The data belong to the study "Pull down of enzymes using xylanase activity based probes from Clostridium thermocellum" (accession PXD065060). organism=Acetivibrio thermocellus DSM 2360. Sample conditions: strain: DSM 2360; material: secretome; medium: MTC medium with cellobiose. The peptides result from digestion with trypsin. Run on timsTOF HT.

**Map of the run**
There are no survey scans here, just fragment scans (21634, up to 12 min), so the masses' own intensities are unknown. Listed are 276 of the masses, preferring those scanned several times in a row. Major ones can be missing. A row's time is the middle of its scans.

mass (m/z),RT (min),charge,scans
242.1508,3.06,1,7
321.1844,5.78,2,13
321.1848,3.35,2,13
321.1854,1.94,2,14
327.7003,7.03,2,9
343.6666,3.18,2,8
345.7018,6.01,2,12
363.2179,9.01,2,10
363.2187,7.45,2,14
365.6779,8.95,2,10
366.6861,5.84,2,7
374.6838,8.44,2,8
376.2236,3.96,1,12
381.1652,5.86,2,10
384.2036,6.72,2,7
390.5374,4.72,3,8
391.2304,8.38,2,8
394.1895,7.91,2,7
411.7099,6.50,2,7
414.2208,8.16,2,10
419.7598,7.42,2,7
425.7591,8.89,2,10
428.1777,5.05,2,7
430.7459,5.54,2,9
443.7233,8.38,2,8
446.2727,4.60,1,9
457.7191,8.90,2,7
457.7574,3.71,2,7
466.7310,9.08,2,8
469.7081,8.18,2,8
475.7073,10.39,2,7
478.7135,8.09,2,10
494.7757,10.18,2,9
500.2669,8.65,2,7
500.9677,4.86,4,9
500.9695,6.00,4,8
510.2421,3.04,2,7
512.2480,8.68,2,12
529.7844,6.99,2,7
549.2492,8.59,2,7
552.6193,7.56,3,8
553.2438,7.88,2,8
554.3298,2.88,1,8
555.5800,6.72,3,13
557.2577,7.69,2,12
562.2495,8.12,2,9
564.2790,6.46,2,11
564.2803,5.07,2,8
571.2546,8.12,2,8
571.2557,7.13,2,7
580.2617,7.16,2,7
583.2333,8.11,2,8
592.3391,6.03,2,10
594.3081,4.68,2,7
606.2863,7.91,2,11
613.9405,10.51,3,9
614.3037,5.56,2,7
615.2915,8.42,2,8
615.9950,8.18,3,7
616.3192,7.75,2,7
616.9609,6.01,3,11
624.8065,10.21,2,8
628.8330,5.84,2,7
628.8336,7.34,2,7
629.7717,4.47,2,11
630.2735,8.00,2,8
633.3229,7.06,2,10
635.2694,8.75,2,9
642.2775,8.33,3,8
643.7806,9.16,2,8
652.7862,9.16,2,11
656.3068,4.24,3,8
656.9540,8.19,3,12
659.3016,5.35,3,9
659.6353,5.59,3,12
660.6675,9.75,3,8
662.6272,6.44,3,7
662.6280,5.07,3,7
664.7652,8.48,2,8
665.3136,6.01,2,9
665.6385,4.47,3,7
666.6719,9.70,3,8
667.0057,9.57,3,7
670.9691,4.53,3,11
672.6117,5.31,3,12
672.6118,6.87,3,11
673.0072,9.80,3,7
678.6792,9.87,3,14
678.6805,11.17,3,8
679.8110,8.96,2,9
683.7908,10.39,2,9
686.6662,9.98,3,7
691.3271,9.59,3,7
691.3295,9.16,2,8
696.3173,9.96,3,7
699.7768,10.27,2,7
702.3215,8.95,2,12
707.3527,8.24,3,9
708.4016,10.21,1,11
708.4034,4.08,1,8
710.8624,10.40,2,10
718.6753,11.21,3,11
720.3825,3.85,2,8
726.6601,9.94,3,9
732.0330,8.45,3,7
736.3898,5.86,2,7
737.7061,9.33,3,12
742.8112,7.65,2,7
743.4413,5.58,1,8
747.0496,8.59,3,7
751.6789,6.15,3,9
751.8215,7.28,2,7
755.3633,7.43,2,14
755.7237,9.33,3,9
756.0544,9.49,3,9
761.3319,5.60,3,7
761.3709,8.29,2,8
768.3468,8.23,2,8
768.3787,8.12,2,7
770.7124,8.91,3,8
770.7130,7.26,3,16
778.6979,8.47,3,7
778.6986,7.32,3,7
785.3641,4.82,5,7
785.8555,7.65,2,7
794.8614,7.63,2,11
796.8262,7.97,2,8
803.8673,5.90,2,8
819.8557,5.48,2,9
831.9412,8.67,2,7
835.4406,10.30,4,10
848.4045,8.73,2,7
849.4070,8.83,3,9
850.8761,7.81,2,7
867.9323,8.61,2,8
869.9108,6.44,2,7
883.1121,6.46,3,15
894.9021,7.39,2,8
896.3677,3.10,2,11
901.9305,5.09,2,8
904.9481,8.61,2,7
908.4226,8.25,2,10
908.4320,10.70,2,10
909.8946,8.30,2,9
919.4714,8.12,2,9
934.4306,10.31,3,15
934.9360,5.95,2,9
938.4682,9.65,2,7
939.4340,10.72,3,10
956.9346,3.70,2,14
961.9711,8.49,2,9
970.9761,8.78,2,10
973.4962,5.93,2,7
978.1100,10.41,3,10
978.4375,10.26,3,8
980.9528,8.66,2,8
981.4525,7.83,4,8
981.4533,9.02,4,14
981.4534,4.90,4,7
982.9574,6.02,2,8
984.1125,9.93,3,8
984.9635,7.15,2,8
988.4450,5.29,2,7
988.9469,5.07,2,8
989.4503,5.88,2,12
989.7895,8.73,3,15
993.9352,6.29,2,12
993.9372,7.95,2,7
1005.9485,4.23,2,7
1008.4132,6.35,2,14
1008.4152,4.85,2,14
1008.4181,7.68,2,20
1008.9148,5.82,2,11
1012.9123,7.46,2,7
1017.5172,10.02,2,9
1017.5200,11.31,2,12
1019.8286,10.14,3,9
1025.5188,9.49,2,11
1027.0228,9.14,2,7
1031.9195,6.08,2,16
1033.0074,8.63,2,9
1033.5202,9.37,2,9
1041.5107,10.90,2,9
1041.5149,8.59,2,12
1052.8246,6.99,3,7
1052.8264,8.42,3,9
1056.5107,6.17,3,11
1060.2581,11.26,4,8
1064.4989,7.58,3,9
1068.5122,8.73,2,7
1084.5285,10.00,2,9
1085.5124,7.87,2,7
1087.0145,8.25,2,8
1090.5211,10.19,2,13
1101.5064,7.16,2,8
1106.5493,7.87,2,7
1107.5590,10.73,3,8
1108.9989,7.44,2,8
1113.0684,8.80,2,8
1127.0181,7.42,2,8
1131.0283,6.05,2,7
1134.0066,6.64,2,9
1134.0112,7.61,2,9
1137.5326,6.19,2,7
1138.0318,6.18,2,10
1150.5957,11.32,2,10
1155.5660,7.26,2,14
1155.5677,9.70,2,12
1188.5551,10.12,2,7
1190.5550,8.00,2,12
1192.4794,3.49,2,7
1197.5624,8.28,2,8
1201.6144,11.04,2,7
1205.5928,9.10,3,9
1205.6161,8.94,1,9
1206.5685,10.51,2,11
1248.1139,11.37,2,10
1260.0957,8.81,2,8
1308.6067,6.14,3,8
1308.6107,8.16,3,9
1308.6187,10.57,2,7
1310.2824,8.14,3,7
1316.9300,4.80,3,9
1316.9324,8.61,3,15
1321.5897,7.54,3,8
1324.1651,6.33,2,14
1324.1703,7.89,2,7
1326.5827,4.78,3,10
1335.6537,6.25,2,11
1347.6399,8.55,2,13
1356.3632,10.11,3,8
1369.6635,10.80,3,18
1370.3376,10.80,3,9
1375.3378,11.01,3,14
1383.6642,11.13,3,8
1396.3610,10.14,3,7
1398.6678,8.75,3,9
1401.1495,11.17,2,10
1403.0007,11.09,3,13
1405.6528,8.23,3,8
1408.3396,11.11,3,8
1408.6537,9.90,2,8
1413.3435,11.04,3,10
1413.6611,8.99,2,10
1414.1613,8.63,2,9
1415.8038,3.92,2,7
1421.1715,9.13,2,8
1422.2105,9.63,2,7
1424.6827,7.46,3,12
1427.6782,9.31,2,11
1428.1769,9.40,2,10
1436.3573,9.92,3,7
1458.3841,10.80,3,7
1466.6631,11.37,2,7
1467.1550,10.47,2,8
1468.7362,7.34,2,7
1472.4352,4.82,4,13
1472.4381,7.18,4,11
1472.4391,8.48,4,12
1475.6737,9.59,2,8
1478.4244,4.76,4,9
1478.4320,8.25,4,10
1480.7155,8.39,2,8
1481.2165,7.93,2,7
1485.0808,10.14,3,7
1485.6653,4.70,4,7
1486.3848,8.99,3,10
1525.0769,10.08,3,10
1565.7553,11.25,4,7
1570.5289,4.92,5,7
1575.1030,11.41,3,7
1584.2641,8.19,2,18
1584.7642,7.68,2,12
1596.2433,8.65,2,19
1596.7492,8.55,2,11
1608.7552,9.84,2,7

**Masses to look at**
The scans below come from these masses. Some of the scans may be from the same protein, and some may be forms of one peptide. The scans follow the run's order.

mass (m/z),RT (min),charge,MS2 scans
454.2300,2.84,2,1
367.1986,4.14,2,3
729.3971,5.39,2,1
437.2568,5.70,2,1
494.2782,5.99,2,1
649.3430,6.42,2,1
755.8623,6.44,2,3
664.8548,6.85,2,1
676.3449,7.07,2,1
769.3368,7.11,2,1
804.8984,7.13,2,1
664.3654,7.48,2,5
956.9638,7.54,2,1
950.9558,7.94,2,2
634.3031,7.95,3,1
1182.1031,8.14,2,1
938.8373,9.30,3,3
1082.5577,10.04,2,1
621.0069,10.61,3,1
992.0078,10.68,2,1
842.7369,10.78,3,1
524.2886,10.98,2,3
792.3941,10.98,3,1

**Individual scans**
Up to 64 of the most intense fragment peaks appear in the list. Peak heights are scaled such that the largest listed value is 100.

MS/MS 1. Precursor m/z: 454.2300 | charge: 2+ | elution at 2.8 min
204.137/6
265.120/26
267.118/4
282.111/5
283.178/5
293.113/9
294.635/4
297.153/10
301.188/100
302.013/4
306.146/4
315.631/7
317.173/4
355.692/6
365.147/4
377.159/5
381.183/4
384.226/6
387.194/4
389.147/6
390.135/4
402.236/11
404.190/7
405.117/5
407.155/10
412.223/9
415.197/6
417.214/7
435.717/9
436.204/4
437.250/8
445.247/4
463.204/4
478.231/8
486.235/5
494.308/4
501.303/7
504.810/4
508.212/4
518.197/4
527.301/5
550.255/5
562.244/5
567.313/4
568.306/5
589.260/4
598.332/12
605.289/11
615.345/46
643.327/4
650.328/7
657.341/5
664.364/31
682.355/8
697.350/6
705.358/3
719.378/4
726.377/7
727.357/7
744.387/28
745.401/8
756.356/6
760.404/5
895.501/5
What each peak is: y2 (204.137) | a2 (265.120) | y3-H2O (283.178) | b2 (293.113) | y3 (301.188) | y4-H2O (384.226) | b3-H2O (389.147) | y4 (402.236) | b3 (407.155) | y5 (501.303) | b5-H2O (589.260) | y6 (615.345) | y7-H2O (726.377) | y7-NH3 (727.357) | y7 (744.387)
Match: YENVTPGK
Probability correct: 0.99

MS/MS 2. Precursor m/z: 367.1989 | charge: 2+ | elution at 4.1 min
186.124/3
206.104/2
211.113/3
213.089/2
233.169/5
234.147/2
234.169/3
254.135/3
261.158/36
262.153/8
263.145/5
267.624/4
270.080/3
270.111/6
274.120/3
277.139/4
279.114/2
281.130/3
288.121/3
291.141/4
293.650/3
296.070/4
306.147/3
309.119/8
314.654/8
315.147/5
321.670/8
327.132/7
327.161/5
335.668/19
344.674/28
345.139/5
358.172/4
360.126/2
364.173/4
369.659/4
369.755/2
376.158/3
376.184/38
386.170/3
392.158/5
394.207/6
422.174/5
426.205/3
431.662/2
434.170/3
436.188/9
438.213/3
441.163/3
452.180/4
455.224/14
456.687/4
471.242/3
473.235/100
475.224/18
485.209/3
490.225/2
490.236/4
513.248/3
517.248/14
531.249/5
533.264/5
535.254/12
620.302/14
What each peak is: y2-H2O (186.124) | internal-PD (213.089) | a2 (233.169) | b2 (261.158) | internal-PDG (270.111) | internal-PDGG (327.132) | y4-H2O (358.172) | y4 (376.184) | b4-H2O (455.224) | b4 (473.235) | y6 (620.302)
Match: LFPDGGK
Probability correct: 0.90

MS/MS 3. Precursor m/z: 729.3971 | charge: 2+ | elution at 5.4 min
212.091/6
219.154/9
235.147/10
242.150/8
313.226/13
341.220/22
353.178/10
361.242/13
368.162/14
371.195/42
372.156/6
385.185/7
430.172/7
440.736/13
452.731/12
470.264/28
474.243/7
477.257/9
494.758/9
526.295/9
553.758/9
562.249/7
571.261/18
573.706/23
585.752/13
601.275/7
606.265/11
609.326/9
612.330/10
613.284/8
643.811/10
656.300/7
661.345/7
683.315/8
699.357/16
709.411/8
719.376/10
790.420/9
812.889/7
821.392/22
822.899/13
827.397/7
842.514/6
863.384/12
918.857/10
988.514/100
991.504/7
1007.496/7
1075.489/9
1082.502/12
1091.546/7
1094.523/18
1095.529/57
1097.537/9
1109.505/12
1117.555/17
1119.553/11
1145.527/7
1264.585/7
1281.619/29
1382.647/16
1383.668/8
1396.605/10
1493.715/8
What each peak is: b3 (242.150) | a4 (313.226) | b4 (341.220) | y3 (361.242) | internal-PTAC(cam) (430.172) | b5 (470.264) | y9++ (494.758) | y6 (719.376) | y7 (790.420) | y9 (988.514) | b11 (1097.537) | y10 (1117.555)
Match: AVAVEPTAC(cam)PTLTK
Probability correct: 0.90

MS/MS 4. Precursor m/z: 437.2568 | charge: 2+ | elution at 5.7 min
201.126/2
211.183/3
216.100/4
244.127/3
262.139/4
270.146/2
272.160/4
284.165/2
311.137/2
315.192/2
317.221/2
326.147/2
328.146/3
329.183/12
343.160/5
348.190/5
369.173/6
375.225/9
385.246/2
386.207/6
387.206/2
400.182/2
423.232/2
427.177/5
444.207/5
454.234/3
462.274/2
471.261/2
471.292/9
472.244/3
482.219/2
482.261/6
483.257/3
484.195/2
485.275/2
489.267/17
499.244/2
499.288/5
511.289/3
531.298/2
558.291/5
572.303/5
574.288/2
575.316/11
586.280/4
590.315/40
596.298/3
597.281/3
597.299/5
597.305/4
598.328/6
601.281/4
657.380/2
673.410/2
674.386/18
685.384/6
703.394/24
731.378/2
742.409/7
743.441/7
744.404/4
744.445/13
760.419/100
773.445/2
What each peak is: y2-H2O (244.127) | y2 (262.139) | internal-GLT (272.160) | internal-LTN (329.183) | internal-NLD (343.160) | y3 (375.225) | b4 (385.246) | internal-TNLD (444.207) | y4-H2O (471.261) | a5 (471.292) | y4-NH3 (472.244) | b5-NH3 (482.261) | y4 (489.267) | b5 (499.288) | y5-H2O (572.303) | y5 (590.315) | y6-H2O (685.384) | y6 (703.394) | y7-H2O (742.409) | y7 (760.419)
Match: IGLTNLDK
Probability correct: 0.99

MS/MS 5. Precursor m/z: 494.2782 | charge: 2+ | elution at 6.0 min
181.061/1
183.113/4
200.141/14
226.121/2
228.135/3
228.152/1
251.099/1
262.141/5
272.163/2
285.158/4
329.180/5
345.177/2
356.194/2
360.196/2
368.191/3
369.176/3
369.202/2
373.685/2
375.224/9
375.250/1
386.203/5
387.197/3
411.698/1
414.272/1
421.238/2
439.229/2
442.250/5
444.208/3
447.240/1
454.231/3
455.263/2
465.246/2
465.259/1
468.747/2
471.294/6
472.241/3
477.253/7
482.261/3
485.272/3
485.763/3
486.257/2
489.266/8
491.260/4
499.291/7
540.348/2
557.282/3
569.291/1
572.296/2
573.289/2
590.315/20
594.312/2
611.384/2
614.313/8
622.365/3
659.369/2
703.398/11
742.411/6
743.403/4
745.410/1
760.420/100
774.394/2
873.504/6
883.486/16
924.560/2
Compared with scan 4, this peptide measures about 114.04 Da heavier. The peaks in common include that scan's y2, y3, y4, y5, y6 and y7. Moved by the same mass: that scan's b4 to 499.291 (b5 here).
What each peak is: a2 (200.141) | b2 (228.135) | y2 (262.141) | internal-GLT (272.163) | b3 (285.158) | internal-LTN (329.180) | y3 (375.224) | internal-GLTN (386.203) | internal-TNLD (444.208) | a5 (471.294) | y4-NH3 (472.241) | b5-NH3 (482.261) | precursor-H2O++ (485.272) | precursor-NH3++ (485.763) | y4 (489.266) | b5 (499.291) | y5-NH3 (573.289) | y5 (590.315) | y6 (703.398) | y7-H2O (742.411) | y7-NH3 (743.403) | y7 (760.420) | y8 (873.504)
Match: NIGLTNLDK
Probability correct: 0.99

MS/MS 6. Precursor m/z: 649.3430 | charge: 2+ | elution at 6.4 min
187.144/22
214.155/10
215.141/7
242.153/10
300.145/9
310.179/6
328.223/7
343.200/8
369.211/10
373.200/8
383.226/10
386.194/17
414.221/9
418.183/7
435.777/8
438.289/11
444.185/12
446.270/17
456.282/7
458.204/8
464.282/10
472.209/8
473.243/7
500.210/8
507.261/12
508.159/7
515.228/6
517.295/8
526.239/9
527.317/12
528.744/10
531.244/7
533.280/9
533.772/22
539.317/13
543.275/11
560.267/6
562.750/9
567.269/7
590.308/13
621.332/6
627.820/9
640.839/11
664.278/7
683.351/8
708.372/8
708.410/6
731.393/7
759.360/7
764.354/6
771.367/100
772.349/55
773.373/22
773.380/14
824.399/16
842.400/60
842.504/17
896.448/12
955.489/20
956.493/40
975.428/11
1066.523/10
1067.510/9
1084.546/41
What each peak is: a2 (187.144) | b2 (215.141) | y2 (310.179) | b3 (343.200) | y6++ (386.194) | b4 (456.282) | y3 (473.243) | b5 (527.317) | y9-H2O++ (533.280) | y9-NH3++ (533.772) | y4 (560.267) | y10-NH3++ (590.308) | precursor-NH3++ (640.839) | y6 (771.367) | y7-H2O (824.399) | y7 (842.400) | y8 (955.489) | y9-NH3 (1066.523)
Match: TLQLAPNSYYK
Probability correct: 0.99

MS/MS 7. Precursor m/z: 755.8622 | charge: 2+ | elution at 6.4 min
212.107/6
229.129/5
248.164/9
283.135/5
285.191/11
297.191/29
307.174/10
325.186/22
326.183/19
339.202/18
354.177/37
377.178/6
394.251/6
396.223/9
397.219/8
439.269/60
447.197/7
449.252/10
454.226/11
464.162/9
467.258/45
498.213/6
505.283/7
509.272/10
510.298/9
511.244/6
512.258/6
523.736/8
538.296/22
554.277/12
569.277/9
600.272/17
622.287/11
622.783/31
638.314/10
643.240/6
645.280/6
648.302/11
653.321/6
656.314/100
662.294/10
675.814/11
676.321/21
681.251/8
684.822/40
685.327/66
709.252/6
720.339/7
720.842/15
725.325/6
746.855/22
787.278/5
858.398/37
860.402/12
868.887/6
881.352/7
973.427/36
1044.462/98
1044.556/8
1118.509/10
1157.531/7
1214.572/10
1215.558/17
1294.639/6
What each peak is: y2 (248.164) | internal-GPGI (325.186) | a5 (326.183) | internal-PGIA (339.202) | b5 (354.177) | a6 (439.269) | b6-H2O (449.252) | internal-PGIAD (454.226) | b6 (467.258) | y4 (509.272) | b7 (538.296) | y5 (638.314) | b8 (653.321) | y12++ (656.314) | y13-H2O++ (675.814) | y13-NH3++ (676.321) | y13++ (684.822) | y13++ isotope (685.327) | y14++ (720.339) | precursor-H2O++ (746.855) | y7 (858.398) | y8 (973.427) | y9 (1044.462) | y10 (1157.531) | y11 (1214.572)
Match: AAGPGIADGYENFTK
Probability correct: 0.99

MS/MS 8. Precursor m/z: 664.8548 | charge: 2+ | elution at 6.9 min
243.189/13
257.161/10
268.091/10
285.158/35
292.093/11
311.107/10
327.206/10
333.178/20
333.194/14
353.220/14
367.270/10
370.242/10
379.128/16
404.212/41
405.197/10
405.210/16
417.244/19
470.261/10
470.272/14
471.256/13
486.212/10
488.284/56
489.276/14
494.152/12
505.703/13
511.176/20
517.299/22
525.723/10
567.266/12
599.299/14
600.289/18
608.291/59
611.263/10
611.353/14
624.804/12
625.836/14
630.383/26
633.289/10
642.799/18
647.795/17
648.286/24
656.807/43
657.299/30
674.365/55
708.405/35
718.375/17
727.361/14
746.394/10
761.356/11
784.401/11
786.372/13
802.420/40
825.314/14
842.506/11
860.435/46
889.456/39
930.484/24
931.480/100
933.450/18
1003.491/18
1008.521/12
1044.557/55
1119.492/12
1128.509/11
What each peak is: a3 (257.161) | b3 (285.158) | internal-NVI (327.206) | y3 (333.178) | y4 (404.212) | y5 (517.299) | y6 (630.383) | y8 (860.435) | y9 (931.480) | y10 (1044.557)
Match: ANVIADN(deam)LIAEGK
Probability correct: 0.98

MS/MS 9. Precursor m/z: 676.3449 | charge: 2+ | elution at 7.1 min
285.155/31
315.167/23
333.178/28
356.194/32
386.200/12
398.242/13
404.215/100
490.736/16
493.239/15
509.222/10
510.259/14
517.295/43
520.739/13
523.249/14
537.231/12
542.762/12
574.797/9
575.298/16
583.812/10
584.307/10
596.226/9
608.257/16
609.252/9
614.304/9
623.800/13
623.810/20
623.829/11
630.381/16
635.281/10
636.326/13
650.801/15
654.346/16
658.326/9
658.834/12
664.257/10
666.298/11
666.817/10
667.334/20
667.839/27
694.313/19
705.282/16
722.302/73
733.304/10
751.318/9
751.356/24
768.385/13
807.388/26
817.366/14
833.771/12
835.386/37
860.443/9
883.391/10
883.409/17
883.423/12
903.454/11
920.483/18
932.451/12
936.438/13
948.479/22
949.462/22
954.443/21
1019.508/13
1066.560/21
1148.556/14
Compared with scan 8, this peptide measures about 22.98 Da heavier. The peaks in common include scan 8's b3, y3, y4, y5 and y6. Shifted by that mass: that scan's y8 to 883.409, y9 to 954.443.
What each peak is: b3 (285.155) | y3-H2O (315.167) | y3 (333.178) | y4-H2O (386.200) | b4 (398.242) | y4 (404.215) | y5 (517.295) | y11-H2O++ (574.797) | y11-NH3++ (575.298) | y11++ (583.812) | b6 (608.257) | y6 (630.381) | precursor-H2O++ (667.334) | precursor-NH3++ (667.839) | a7 (694.313) | b7-NH3 (705.282) | b7 (722.302) | a8 (807.388) | b8-H2O (817.366) | b8 (835.386) | y8 (883.409) | y9-H2O (936.438) | b9 (948.479) | y9 (954.443) | b10 (1019.508) | b11 (1148.556)
Match: ANVIADNLIAEGK, carrying an aluminium ion in place of three protons (+23.958 Da) at an undetermined site
Probability correct: 0.90

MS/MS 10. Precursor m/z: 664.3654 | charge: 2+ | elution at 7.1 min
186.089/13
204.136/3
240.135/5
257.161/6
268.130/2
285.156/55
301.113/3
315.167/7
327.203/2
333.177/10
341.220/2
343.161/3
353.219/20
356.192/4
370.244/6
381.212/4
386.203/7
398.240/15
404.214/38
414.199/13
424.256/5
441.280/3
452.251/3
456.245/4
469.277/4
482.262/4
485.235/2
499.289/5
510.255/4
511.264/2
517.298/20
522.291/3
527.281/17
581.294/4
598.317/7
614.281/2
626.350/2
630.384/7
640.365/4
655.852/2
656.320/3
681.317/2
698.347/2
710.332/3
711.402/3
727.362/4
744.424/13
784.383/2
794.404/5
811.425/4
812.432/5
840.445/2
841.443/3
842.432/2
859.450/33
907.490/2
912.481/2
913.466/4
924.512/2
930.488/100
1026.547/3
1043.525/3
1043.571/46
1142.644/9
Compared with scan 8, the neutral mass is about 0.98 Da lighter. The peaks in common include that scan's b3, y3, y4, y5 and y6. Shifted by that mass: scan 8's y8 to 859.450, y9 to 930.488, y10 to 1043.571.
What each peak is: b2 (186.089) | y2 (204.136) | a3 (257.161) | b3-NH3 (268.130) | b3 (285.156) | internal-ADN (301.113) | y3-H2O (315.167) | internal-NVI (327.203) | y3 (333.177) | internal-NLI (341.220) | internal-DNL (343.161) | a4 (370.244) | b4-NH3 (381.212) | y4-H2O (386.203) | b4 (398.240) | y4 (404.214) | internal-IADN (414.199) | a5 (441.280) | b5-NH3 (452.251) | internal-DNLI (456.245) | b5 (469.277) | y5-H2O (499.289) | y5 (517.298) | y10++ (522.291) | y6 (630.384) | precursor-NH3++ (655.852) | b7-NH3 (681.317) | b7 (698.347) | y7 (744.424) | b8-NH3 (794.404) | b8 (811.425) | y8-H2O (841.443) | y8-NH3 (842.432) | y8 (859.450) | b9-NH3 (907.490) | y9-H2O (912.481) | y9-NH3 (913.466) | b9 (924.512) | y9 (930.488) | y10-NH3 (1026.547) | y10 (1043.571) | y11 (1142.644)
Match: ANVIADNLIAEGK
Probability correct: 0.99

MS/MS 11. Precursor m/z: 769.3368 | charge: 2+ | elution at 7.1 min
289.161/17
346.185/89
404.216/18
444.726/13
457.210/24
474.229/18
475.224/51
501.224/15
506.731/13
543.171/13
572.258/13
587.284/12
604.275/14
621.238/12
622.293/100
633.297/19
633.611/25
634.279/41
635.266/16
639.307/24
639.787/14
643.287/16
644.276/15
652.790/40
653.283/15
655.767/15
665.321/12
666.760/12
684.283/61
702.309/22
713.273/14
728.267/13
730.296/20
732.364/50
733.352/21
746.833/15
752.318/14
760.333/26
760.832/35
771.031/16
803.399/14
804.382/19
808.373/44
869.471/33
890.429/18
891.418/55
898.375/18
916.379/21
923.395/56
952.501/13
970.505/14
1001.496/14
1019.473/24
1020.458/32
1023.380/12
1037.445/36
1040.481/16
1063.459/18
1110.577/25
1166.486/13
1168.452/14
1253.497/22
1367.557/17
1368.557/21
What each peak is: y3 (289.161) | y4 (346.185) | y5-H2O (457.210) | y5 (475.224) | b6 (501.224) | y6-H2O (604.275) | y6 (622.293) | y12++ (655.767) | y13++ (684.283) | b8-NH3 (713.273) | b8 (730.296) | precursor-H2O++ (760.333) | precursor-NH3++ (760.832) | y7 (808.373) | b9-H2O (898.375) | b9 (916.379) | y8 (923.395) | y9 (1037.445) | b10 (1063.459) | y10 (1166.486) | y11 (1253.497) | y13 (1367.557) | y13 isotope (1368.557)
Match: GIGGSENDWFEGGGR
Probability correct: 0.99

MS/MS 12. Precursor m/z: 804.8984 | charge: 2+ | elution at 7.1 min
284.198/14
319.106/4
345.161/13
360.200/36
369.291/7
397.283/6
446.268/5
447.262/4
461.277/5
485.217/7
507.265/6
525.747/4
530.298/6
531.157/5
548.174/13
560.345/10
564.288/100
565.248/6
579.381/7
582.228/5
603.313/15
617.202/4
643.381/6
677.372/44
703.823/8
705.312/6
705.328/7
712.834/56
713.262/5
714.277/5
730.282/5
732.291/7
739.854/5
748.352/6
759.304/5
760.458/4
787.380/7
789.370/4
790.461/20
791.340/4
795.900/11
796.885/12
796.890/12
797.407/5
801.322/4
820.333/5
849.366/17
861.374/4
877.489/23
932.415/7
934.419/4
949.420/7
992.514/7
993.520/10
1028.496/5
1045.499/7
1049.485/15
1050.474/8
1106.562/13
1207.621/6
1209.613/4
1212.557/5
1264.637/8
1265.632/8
What each peak is: internal-LIG (284.198) | internal-C(cam)GT (319.106) | b3 (345.161) | y3 (360.200) | b5-H2O (485.217) | y4 (507.265) | y5 (564.288) | y6 (677.372) | y13-H2O++ (703.823) | y13++ (712.834) | b7 (732.291) | y14++ (748.352) | y7 (790.461) | precursor-H2O++ (795.900) | b8-H2O (801.322) | y8 (877.489) | b9 (932.415) | y9 (992.514) | b10 (1045.499) | y10 (1106.562) | y11 (1207.621) | y12 (1264.637) | y12 isotope (1265.632)
Match: IAC(cam)GTNDSLIGFGQR
Probability correct: 0.99

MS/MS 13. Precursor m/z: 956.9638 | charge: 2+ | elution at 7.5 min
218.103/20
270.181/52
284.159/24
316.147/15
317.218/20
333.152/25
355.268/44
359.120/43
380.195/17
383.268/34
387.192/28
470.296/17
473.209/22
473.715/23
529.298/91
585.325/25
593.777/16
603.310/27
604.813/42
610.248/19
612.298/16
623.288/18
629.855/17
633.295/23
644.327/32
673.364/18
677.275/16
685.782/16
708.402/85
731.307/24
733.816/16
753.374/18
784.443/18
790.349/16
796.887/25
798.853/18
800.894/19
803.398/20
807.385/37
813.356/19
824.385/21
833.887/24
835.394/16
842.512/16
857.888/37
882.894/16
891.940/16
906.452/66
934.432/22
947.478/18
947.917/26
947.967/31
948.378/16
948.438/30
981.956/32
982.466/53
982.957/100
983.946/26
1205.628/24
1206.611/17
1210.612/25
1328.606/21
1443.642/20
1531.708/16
What each peak is: b3 (270.181) | y3 (317.218) | a4 (355.268) | b4 (383.268) | b5 (470.296) | y5 (529.298) | b6 (585.325) | y6 (644.327) | y7-NH3 (790.349) | y7 (807.385) | y15-H2O++ (813.356) | y16++ (857.888) | y8 (906.452) | precursor-H2O++ (947.967) | precursor-NH3++ (948.438) | y12 (1328.606) | y13 (1443.642)
Match: VVALSDSN(deam)GYVYDPDGIK
Probability correct: 0.95

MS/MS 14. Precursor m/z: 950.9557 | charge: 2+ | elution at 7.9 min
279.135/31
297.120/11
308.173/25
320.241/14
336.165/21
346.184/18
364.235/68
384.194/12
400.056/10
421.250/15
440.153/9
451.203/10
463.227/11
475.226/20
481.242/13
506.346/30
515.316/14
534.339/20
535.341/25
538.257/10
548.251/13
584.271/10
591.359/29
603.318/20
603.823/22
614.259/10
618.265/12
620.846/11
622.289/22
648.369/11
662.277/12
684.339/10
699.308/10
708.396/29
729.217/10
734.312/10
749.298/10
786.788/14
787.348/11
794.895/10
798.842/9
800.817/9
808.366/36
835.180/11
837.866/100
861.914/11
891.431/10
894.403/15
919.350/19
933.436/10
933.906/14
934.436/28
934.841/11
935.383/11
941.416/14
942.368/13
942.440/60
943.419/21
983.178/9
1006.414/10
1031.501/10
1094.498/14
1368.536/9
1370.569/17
Relative to scan 11, the neutral mass is about 363.24 Da heavier. Shared peaks include that scan's y4, y5, y6 and y7.
What each peak is: internal-LHG (308.173) | y4 (346.184) | b3 (364.235) | b4 (421.250) | y5 (475.226) | b10-NH3++ (481.242) | a5 (506.346) | b5 (534.339) | b11-H2O++ (538.257) | b6 (591.359) | y11-H2O++ (618.265) | y6 (622.289) | y7 (808.366) | y16++ (837.866) | y17++ (894.403) | precursor-NH3++ (942.440)
Match: LLHGIGGSENDWFEGGGR
Probability correct: 0.99

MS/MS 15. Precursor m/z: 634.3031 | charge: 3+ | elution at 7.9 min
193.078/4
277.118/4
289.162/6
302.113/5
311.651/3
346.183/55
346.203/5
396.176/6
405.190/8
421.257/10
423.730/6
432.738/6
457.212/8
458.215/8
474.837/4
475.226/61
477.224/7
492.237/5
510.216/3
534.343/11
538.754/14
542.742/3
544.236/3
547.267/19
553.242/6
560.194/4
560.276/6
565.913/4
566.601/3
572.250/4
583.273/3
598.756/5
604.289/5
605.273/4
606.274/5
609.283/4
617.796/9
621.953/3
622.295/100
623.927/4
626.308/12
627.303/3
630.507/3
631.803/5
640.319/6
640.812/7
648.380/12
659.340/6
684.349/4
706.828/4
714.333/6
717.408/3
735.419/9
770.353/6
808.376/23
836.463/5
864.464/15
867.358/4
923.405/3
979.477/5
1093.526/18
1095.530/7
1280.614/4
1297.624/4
Same neutral mass as scan 14, at another charge and at about the same time. Shared peaks include scan 14's b4, b5, y4, y5, y6 and y7.
What each peak is: internal-FE (277.118) | y3 (289.162) | internal-DW (302.113) | y6++ (311.651) | y4 (346.183) | y7-NH3++ (396.176) | b4 (421.257) | b9-H2O++ (423.730) | b9++ (432.738) | y5-H2O (457.212) | y5 (475.226) | y9-H2O++ (510.216) | b5 (534.343) | b11-NH3++ (538.754) | b11++ (547.267) | y6-H2O (604.289) | y6-NH3 (605.273) | y6 (622.295) | b12-NH3++ (631.803) | b12++ (640.319) | b7 (648.380) | b8-H2O (717.408) | b8 (735.419) | y7 (808.376) | a9 (836.463) | b9 (864.464) | y8 (923.405) | b11 (1093.526)
Match: LLHGIGGSENDWFEGGGR
Probability correct: 0.99

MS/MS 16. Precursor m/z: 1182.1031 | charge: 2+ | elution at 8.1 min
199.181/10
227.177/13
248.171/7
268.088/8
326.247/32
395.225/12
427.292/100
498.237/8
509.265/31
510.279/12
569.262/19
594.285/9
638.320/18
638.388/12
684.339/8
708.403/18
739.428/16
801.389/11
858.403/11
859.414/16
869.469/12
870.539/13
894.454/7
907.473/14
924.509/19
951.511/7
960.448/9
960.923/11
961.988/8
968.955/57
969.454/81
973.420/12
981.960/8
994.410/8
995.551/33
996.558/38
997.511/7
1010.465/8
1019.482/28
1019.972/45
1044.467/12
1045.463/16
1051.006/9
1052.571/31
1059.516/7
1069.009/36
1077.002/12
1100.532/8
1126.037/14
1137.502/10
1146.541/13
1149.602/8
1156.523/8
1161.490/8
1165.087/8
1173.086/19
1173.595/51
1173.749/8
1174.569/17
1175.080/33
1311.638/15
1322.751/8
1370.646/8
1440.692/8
Compared with scan 7, the neutral mass is about 852.48 Da heavier. Shared peaks include that scan's y4, y5, y7, y8 and y9.
What each peak is: a2 (199.181) | b2 (227.177) | b3 (326.247) | y3 (395.225) | b4 (427.292) | y4 (509.265) | y5 (638.320) | b6 (638.388) | b7 (739.428) | y6 (801.389) | y7 (858.403) | b9-NH3 (907.473) | b9 (924.509) | y19-NH3++ (960.448) | y19++ (968.955) | y19++ isotope (969.454) | y8 (973.420) | b10 (995.551) | b10 isotope (996.558) | y20-H2O++ (1010.465) | y20++ (1019.482) | y9 (1044.467) | b11 (1052.571) | y21++ (1069.009) | precursor-H2O++ (1173.086) | precursor-NH3++ (1173.595) | y12 (1311.638)
Match: IIVTPNTNAAGPGIADGYENFTK
Probability correct: 0.99

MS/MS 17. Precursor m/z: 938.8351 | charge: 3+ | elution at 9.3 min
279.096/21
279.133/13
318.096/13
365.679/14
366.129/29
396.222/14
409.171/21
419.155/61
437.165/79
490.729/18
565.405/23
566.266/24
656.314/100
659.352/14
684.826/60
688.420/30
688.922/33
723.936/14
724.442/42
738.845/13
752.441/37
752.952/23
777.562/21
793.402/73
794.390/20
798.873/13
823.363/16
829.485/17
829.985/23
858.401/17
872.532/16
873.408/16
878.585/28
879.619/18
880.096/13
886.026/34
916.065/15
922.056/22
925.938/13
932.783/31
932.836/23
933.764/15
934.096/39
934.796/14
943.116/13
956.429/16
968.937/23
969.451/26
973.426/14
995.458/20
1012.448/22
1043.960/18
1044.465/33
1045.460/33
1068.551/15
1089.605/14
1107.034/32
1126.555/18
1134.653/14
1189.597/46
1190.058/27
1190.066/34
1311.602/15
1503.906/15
Against scan 16, the neutral mass is about 451.29 Da heavier. Shared peaks include that scan's y7, y8 and y9.
What each peak is: b5 (565.405) | y12++ (656.314) | y13++ (684.826) | b13++ (688.420) | b13++ isotope (688.922) | b14++ (723.936) | b15++ (752.441) | b7 (777.562) | b17++ (829.485) | b17++ isotope (829.985) | y7 (858.401) | b18++ (886.026) | precursor-H2O+++ (932.836) | y8 (973.426) | y9 (1044.465) | y9 isotope (1045.460) | b15 (1503.906)
Match: IKPLIIVTPNTNAAGPGIADGYENFTK
Probability correct: 0.90

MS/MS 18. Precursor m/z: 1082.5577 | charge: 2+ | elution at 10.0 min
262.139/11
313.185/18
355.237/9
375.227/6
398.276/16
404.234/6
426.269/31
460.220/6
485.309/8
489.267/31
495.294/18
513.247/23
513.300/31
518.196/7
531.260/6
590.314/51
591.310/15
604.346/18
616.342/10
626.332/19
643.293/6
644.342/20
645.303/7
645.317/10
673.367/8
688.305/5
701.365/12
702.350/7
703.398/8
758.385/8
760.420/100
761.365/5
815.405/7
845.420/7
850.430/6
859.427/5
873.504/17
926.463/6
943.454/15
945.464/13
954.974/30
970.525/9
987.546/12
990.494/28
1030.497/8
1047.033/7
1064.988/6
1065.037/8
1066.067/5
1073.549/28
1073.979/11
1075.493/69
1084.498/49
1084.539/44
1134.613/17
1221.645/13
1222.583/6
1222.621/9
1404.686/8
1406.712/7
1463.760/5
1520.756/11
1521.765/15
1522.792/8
Relative to scan 5, the neutral mass is about 1176.56 Da heavier. The peaks in common include that scan's y2, y3, y4, y5, y6, y7 and y8. Shifted by that mass: that scan's b2 to 1404.686 (b15 here).
What each peak is: y2 (262.139) | b4 (313.185) | y3 (375.227) | a5 (398.276) | b5 (426.269) | a6 (485.309) | y4 (489.267) | b6-H2O (495.294) | b6 (513.300) | y5 (590.314) | b7-H2O (626.332) | b7 (644.342) | a8 (673.367) | b8 (701.365) | y6 (703.398) | b9 (758.385) | y7 (760.420) | b10 (815.405) | y8 (873.504) | y18++ (926.463) | b11 (943.454) | y19++ (954.974) | y9-NH3 (970.525) | y9 (987.546) | y20++ (990.494) | b12 (1030.497) | y21++ (1047.033) | precursor-H2O++ (1073.549) | y10 (1134.613) | y11 (1221.645) | b15 (1404.686) | y13 (1406.712) | y14 (1463.760) | y15 (1520.756) | y15 isotope (1521.765)
Match: AIAGLSMGGGQSFNIGLTNLDK
Probability correct: 0.99

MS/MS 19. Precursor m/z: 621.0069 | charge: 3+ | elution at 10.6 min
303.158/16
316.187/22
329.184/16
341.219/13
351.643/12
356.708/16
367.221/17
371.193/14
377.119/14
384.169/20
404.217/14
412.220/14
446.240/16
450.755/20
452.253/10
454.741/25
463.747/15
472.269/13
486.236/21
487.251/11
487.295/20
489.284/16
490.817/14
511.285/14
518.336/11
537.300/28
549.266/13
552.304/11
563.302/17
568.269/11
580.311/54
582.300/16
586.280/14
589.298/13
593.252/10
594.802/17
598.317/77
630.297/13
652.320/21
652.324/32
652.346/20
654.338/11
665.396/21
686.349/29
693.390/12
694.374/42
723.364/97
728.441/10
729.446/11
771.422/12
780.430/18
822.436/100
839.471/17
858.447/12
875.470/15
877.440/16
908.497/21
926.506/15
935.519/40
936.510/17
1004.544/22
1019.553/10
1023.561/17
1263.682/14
What each peak is: internal-LQS (329.184) | b3 (341.219) | internal-EQL (371.193) | b4-H2O (452.253) | y4 (537.300) | b5-H2O (580.311) | b5 (598.317) | y5 (652.324) | b6-H2O (693.390) | b6-NH3 (694.374) | y6 (723.364) | y7 (822.436) | b7 (839.471) | b8-H2O (908.497) | b8 (926.506) | y8 (935.519) | y9-H2O (1004.544) | y11 (1263.682)
Match: QIVEQLQSLVADYNLK
Probability correct: 0.99

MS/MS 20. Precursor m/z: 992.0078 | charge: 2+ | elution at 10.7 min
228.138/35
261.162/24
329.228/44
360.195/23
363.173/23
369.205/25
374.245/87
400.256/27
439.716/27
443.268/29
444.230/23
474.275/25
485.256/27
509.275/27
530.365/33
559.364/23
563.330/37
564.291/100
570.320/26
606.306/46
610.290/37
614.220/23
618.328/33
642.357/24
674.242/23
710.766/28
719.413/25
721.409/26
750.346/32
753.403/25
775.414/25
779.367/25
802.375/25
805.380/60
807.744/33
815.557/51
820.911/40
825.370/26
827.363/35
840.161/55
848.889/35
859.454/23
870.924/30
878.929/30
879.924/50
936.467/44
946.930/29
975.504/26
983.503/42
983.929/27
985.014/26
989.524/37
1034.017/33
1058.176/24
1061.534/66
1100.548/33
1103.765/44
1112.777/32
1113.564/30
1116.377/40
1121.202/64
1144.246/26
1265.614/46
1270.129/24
What each peak is: y3 (360.195) | b3 (374.245) | y5 (564.291) | b7 (775.414) | y15++ (805.380) | y16++ (878.929) | y9-NH3 (975.504) | precursor-NH3++ (983.503) | y12 (1265.614)
Match: LLFIAC(cam)GTN(deam)DSLIGFGQR
Probability correct: 0.25

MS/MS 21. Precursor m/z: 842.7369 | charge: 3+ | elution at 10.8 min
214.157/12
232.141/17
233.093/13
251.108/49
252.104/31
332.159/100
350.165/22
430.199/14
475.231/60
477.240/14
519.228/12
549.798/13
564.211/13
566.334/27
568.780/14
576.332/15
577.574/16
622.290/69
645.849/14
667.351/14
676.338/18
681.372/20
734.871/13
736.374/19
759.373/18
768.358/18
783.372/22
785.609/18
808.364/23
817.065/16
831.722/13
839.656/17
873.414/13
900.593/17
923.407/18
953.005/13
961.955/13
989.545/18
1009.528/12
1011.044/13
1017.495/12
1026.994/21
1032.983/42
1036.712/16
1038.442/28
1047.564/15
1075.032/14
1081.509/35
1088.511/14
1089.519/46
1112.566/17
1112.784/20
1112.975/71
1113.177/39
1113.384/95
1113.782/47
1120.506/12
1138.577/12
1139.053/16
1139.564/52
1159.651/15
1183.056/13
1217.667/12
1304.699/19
Against scan 14, the neutral mass is about 625.29 Da heavier. Shared peaks include that scan's y5, y6 and y7. Shifted by that mass: scan 14's b3 to 989.545 (b8 here), b5 to 1159.651 (b10 here).
What each peak is: y2 (232.141) | b2-H2O (233.093) | b3-H2O (332.159) | b3 (350.165) | y5 (475.231) | y9++ (519.228) | y6 (622.290) | b14-H2O++ (736.374) | y21+++ (759.373) | y7 (808.364) | y8 (923.407) | b8 (989.545) | b18-H2O++ (1017.495) | y21++ (1138.577) | b21-H2O++ (1139.053) | b10 (1159.651)
Match: YSVLYLLHGIGGSENDWFEGGGR
Probability correct: 0.90

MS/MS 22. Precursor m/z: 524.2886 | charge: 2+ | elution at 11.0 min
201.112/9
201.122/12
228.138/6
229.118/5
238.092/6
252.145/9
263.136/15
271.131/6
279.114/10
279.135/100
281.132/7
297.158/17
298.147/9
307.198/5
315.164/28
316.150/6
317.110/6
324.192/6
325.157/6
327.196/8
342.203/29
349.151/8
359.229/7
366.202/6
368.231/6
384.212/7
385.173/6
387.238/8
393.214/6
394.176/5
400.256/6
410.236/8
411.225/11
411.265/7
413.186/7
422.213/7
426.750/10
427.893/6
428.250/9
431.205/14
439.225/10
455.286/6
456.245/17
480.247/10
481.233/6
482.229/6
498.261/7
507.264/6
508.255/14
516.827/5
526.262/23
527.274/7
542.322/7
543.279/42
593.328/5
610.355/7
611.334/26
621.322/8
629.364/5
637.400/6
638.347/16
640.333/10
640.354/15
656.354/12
What each peak is: a2 (201.122) | b2 (229.118) | y2 (279.135) | internal-LNS-H2O (297.158) | internal-LNS (315.164) | b3-H2O (324.192) | b3 (342.203) | a4 (428.250) | b4-NH3 (439.225) | b4 (456.245) | b5 (543.279) | b6-H2O (638.347)
Match: DLLNSLIPY
Probability correct: 0.99

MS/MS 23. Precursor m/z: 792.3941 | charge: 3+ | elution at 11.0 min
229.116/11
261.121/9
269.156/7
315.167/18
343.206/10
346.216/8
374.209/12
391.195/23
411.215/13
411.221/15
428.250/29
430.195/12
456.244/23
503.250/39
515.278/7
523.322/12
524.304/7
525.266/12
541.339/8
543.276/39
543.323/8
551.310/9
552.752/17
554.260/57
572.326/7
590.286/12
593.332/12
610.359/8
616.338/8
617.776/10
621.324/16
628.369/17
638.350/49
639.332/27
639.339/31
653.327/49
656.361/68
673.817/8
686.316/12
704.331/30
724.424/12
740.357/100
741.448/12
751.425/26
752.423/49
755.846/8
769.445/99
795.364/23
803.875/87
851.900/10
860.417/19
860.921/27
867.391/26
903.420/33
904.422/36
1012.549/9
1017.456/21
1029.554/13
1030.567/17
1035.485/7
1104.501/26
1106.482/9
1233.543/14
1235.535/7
Compared with scan 22, the neutral mass is about 1327.60 Da heavier. Recurring here: scan 22's b2, b4 and b5.
What each peak is: b2 (229.116) | internal-PY (261.121) | internal-LNS (315.167) | internal-IPY (374.209) | y3 (391.195) | a4 (428.250) | b4 (456.244) | internal-PYIE (503.250) | b5-H2O (525.266) | b5 (543.276) | y9++ (552.752) | y4 (554.260) | internal-PYIES (590.286) | a6 (628.369) | b6-H2O (638.350) | b6-NH3 (639.332) | y5 (653.327) | b6 (656.361) | y11++ (673.817) | y6 (740.357) | a7 (741.448) | b7-H2O (751.425) | b7-NH3 (752.423) | b7 (769.445) | y13-NH3++ (795.364) | y13++ (803.875) | y14-NH3++ (851.900) | y14++ (860.417) | y14++ isotope (860.921) | y7 (903.420) | y7 isotope (904.422) | b9-NH3 (1012.549) | y8 (1017.456) | b9 (1029.554) | b9 isotope (1030.567) | y9 (1104.501) | y10 (1233.543)
Match: DLLNSLIPYIESNYSVYTDR
Probability correct: 0.99

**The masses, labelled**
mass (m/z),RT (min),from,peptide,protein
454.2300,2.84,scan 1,YENVTPGK,Carbohydrate-binding CenC domain protein (A3DJ75)
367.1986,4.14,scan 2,LFPDGGK,xynZ
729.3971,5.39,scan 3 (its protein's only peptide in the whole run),AVAVEPTAC(cam)PTLTK,trpB (rests on one peptide)
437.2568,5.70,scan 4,IGLTNLDK,xynZ
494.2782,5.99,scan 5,NIGLTNLDK,xynZ
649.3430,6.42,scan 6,TLQLAPNSYYK,Carbohydrate-binding CenC domain protein (A3DJ75)
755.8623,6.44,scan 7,AAGPGIADGYENFTK,xynZ
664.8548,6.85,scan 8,ANVIADN(deam)LIAEGK,xynZ
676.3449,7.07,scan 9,"ANVIADNLIAEGK plus an aluminium ion in place of three protons (+23.958 Da), site not determined",xynZ
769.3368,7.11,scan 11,GIGGSENDWFEGGGR,xynZ
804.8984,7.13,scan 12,IAC(cam)GTNDSLIGFGQR,xynZ
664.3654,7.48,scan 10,ANVIADNLIAEGK,xynZ
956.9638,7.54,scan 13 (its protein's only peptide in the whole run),VVALSDSN(deam)GYVYDPDGIK,Glutamate dehydrogenase (A3DCD3) (rests on one peptide)
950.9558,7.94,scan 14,LLHGIGGSENDWFEGGGR,xynZ
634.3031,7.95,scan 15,LLHGIGGSENDWFEGGGR,xynZ
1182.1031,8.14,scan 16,IIVTPNTNAAGPGIADGYENFTK,xynZ
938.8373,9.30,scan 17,IKPLIIVTPNTNAAGPGIADGYENFTK,xynZ
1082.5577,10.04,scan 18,AIAGLSMGGGQSFNIGLTNLDK,xynZ
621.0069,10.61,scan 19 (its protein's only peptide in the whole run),QIVEQLQSLVADYNLK,(2Fe-2S) ferredoxin domain-containing protein (A3DCI4) (rests on one peptide)
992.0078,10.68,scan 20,LLFIAC(cam)GTN(deam)DSLIGFGQR (only a guess),"xynZ, if the peptide is right"
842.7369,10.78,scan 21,YSVLYLLHGIGGSENDWFEGGGR,xynZ
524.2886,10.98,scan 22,DLLNSLIPY,xynZ
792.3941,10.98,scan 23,DLLNSLIPYIESNYSVYTDR,xynZ

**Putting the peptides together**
- Scans 1 and 6: 2 peptides of Carbohydrate-binding CenC domain protein (Cthe_2805, A3DJ75). These scans cover residues 98-108 and 115-122 of its 460 residues.
- Scans 2, 4, 5, 7, 8, 9, 10, 11, 12, 14, 15, 16, 17, 18, 21, 22 and 23: 14 peptides of Endo-1,4-beta-xylanase Z (xynZ, P10478). These scans cover residues 81-163, 167-188, 207-213 and 224-238 of its 837 residues. Scan 20 may belong here too.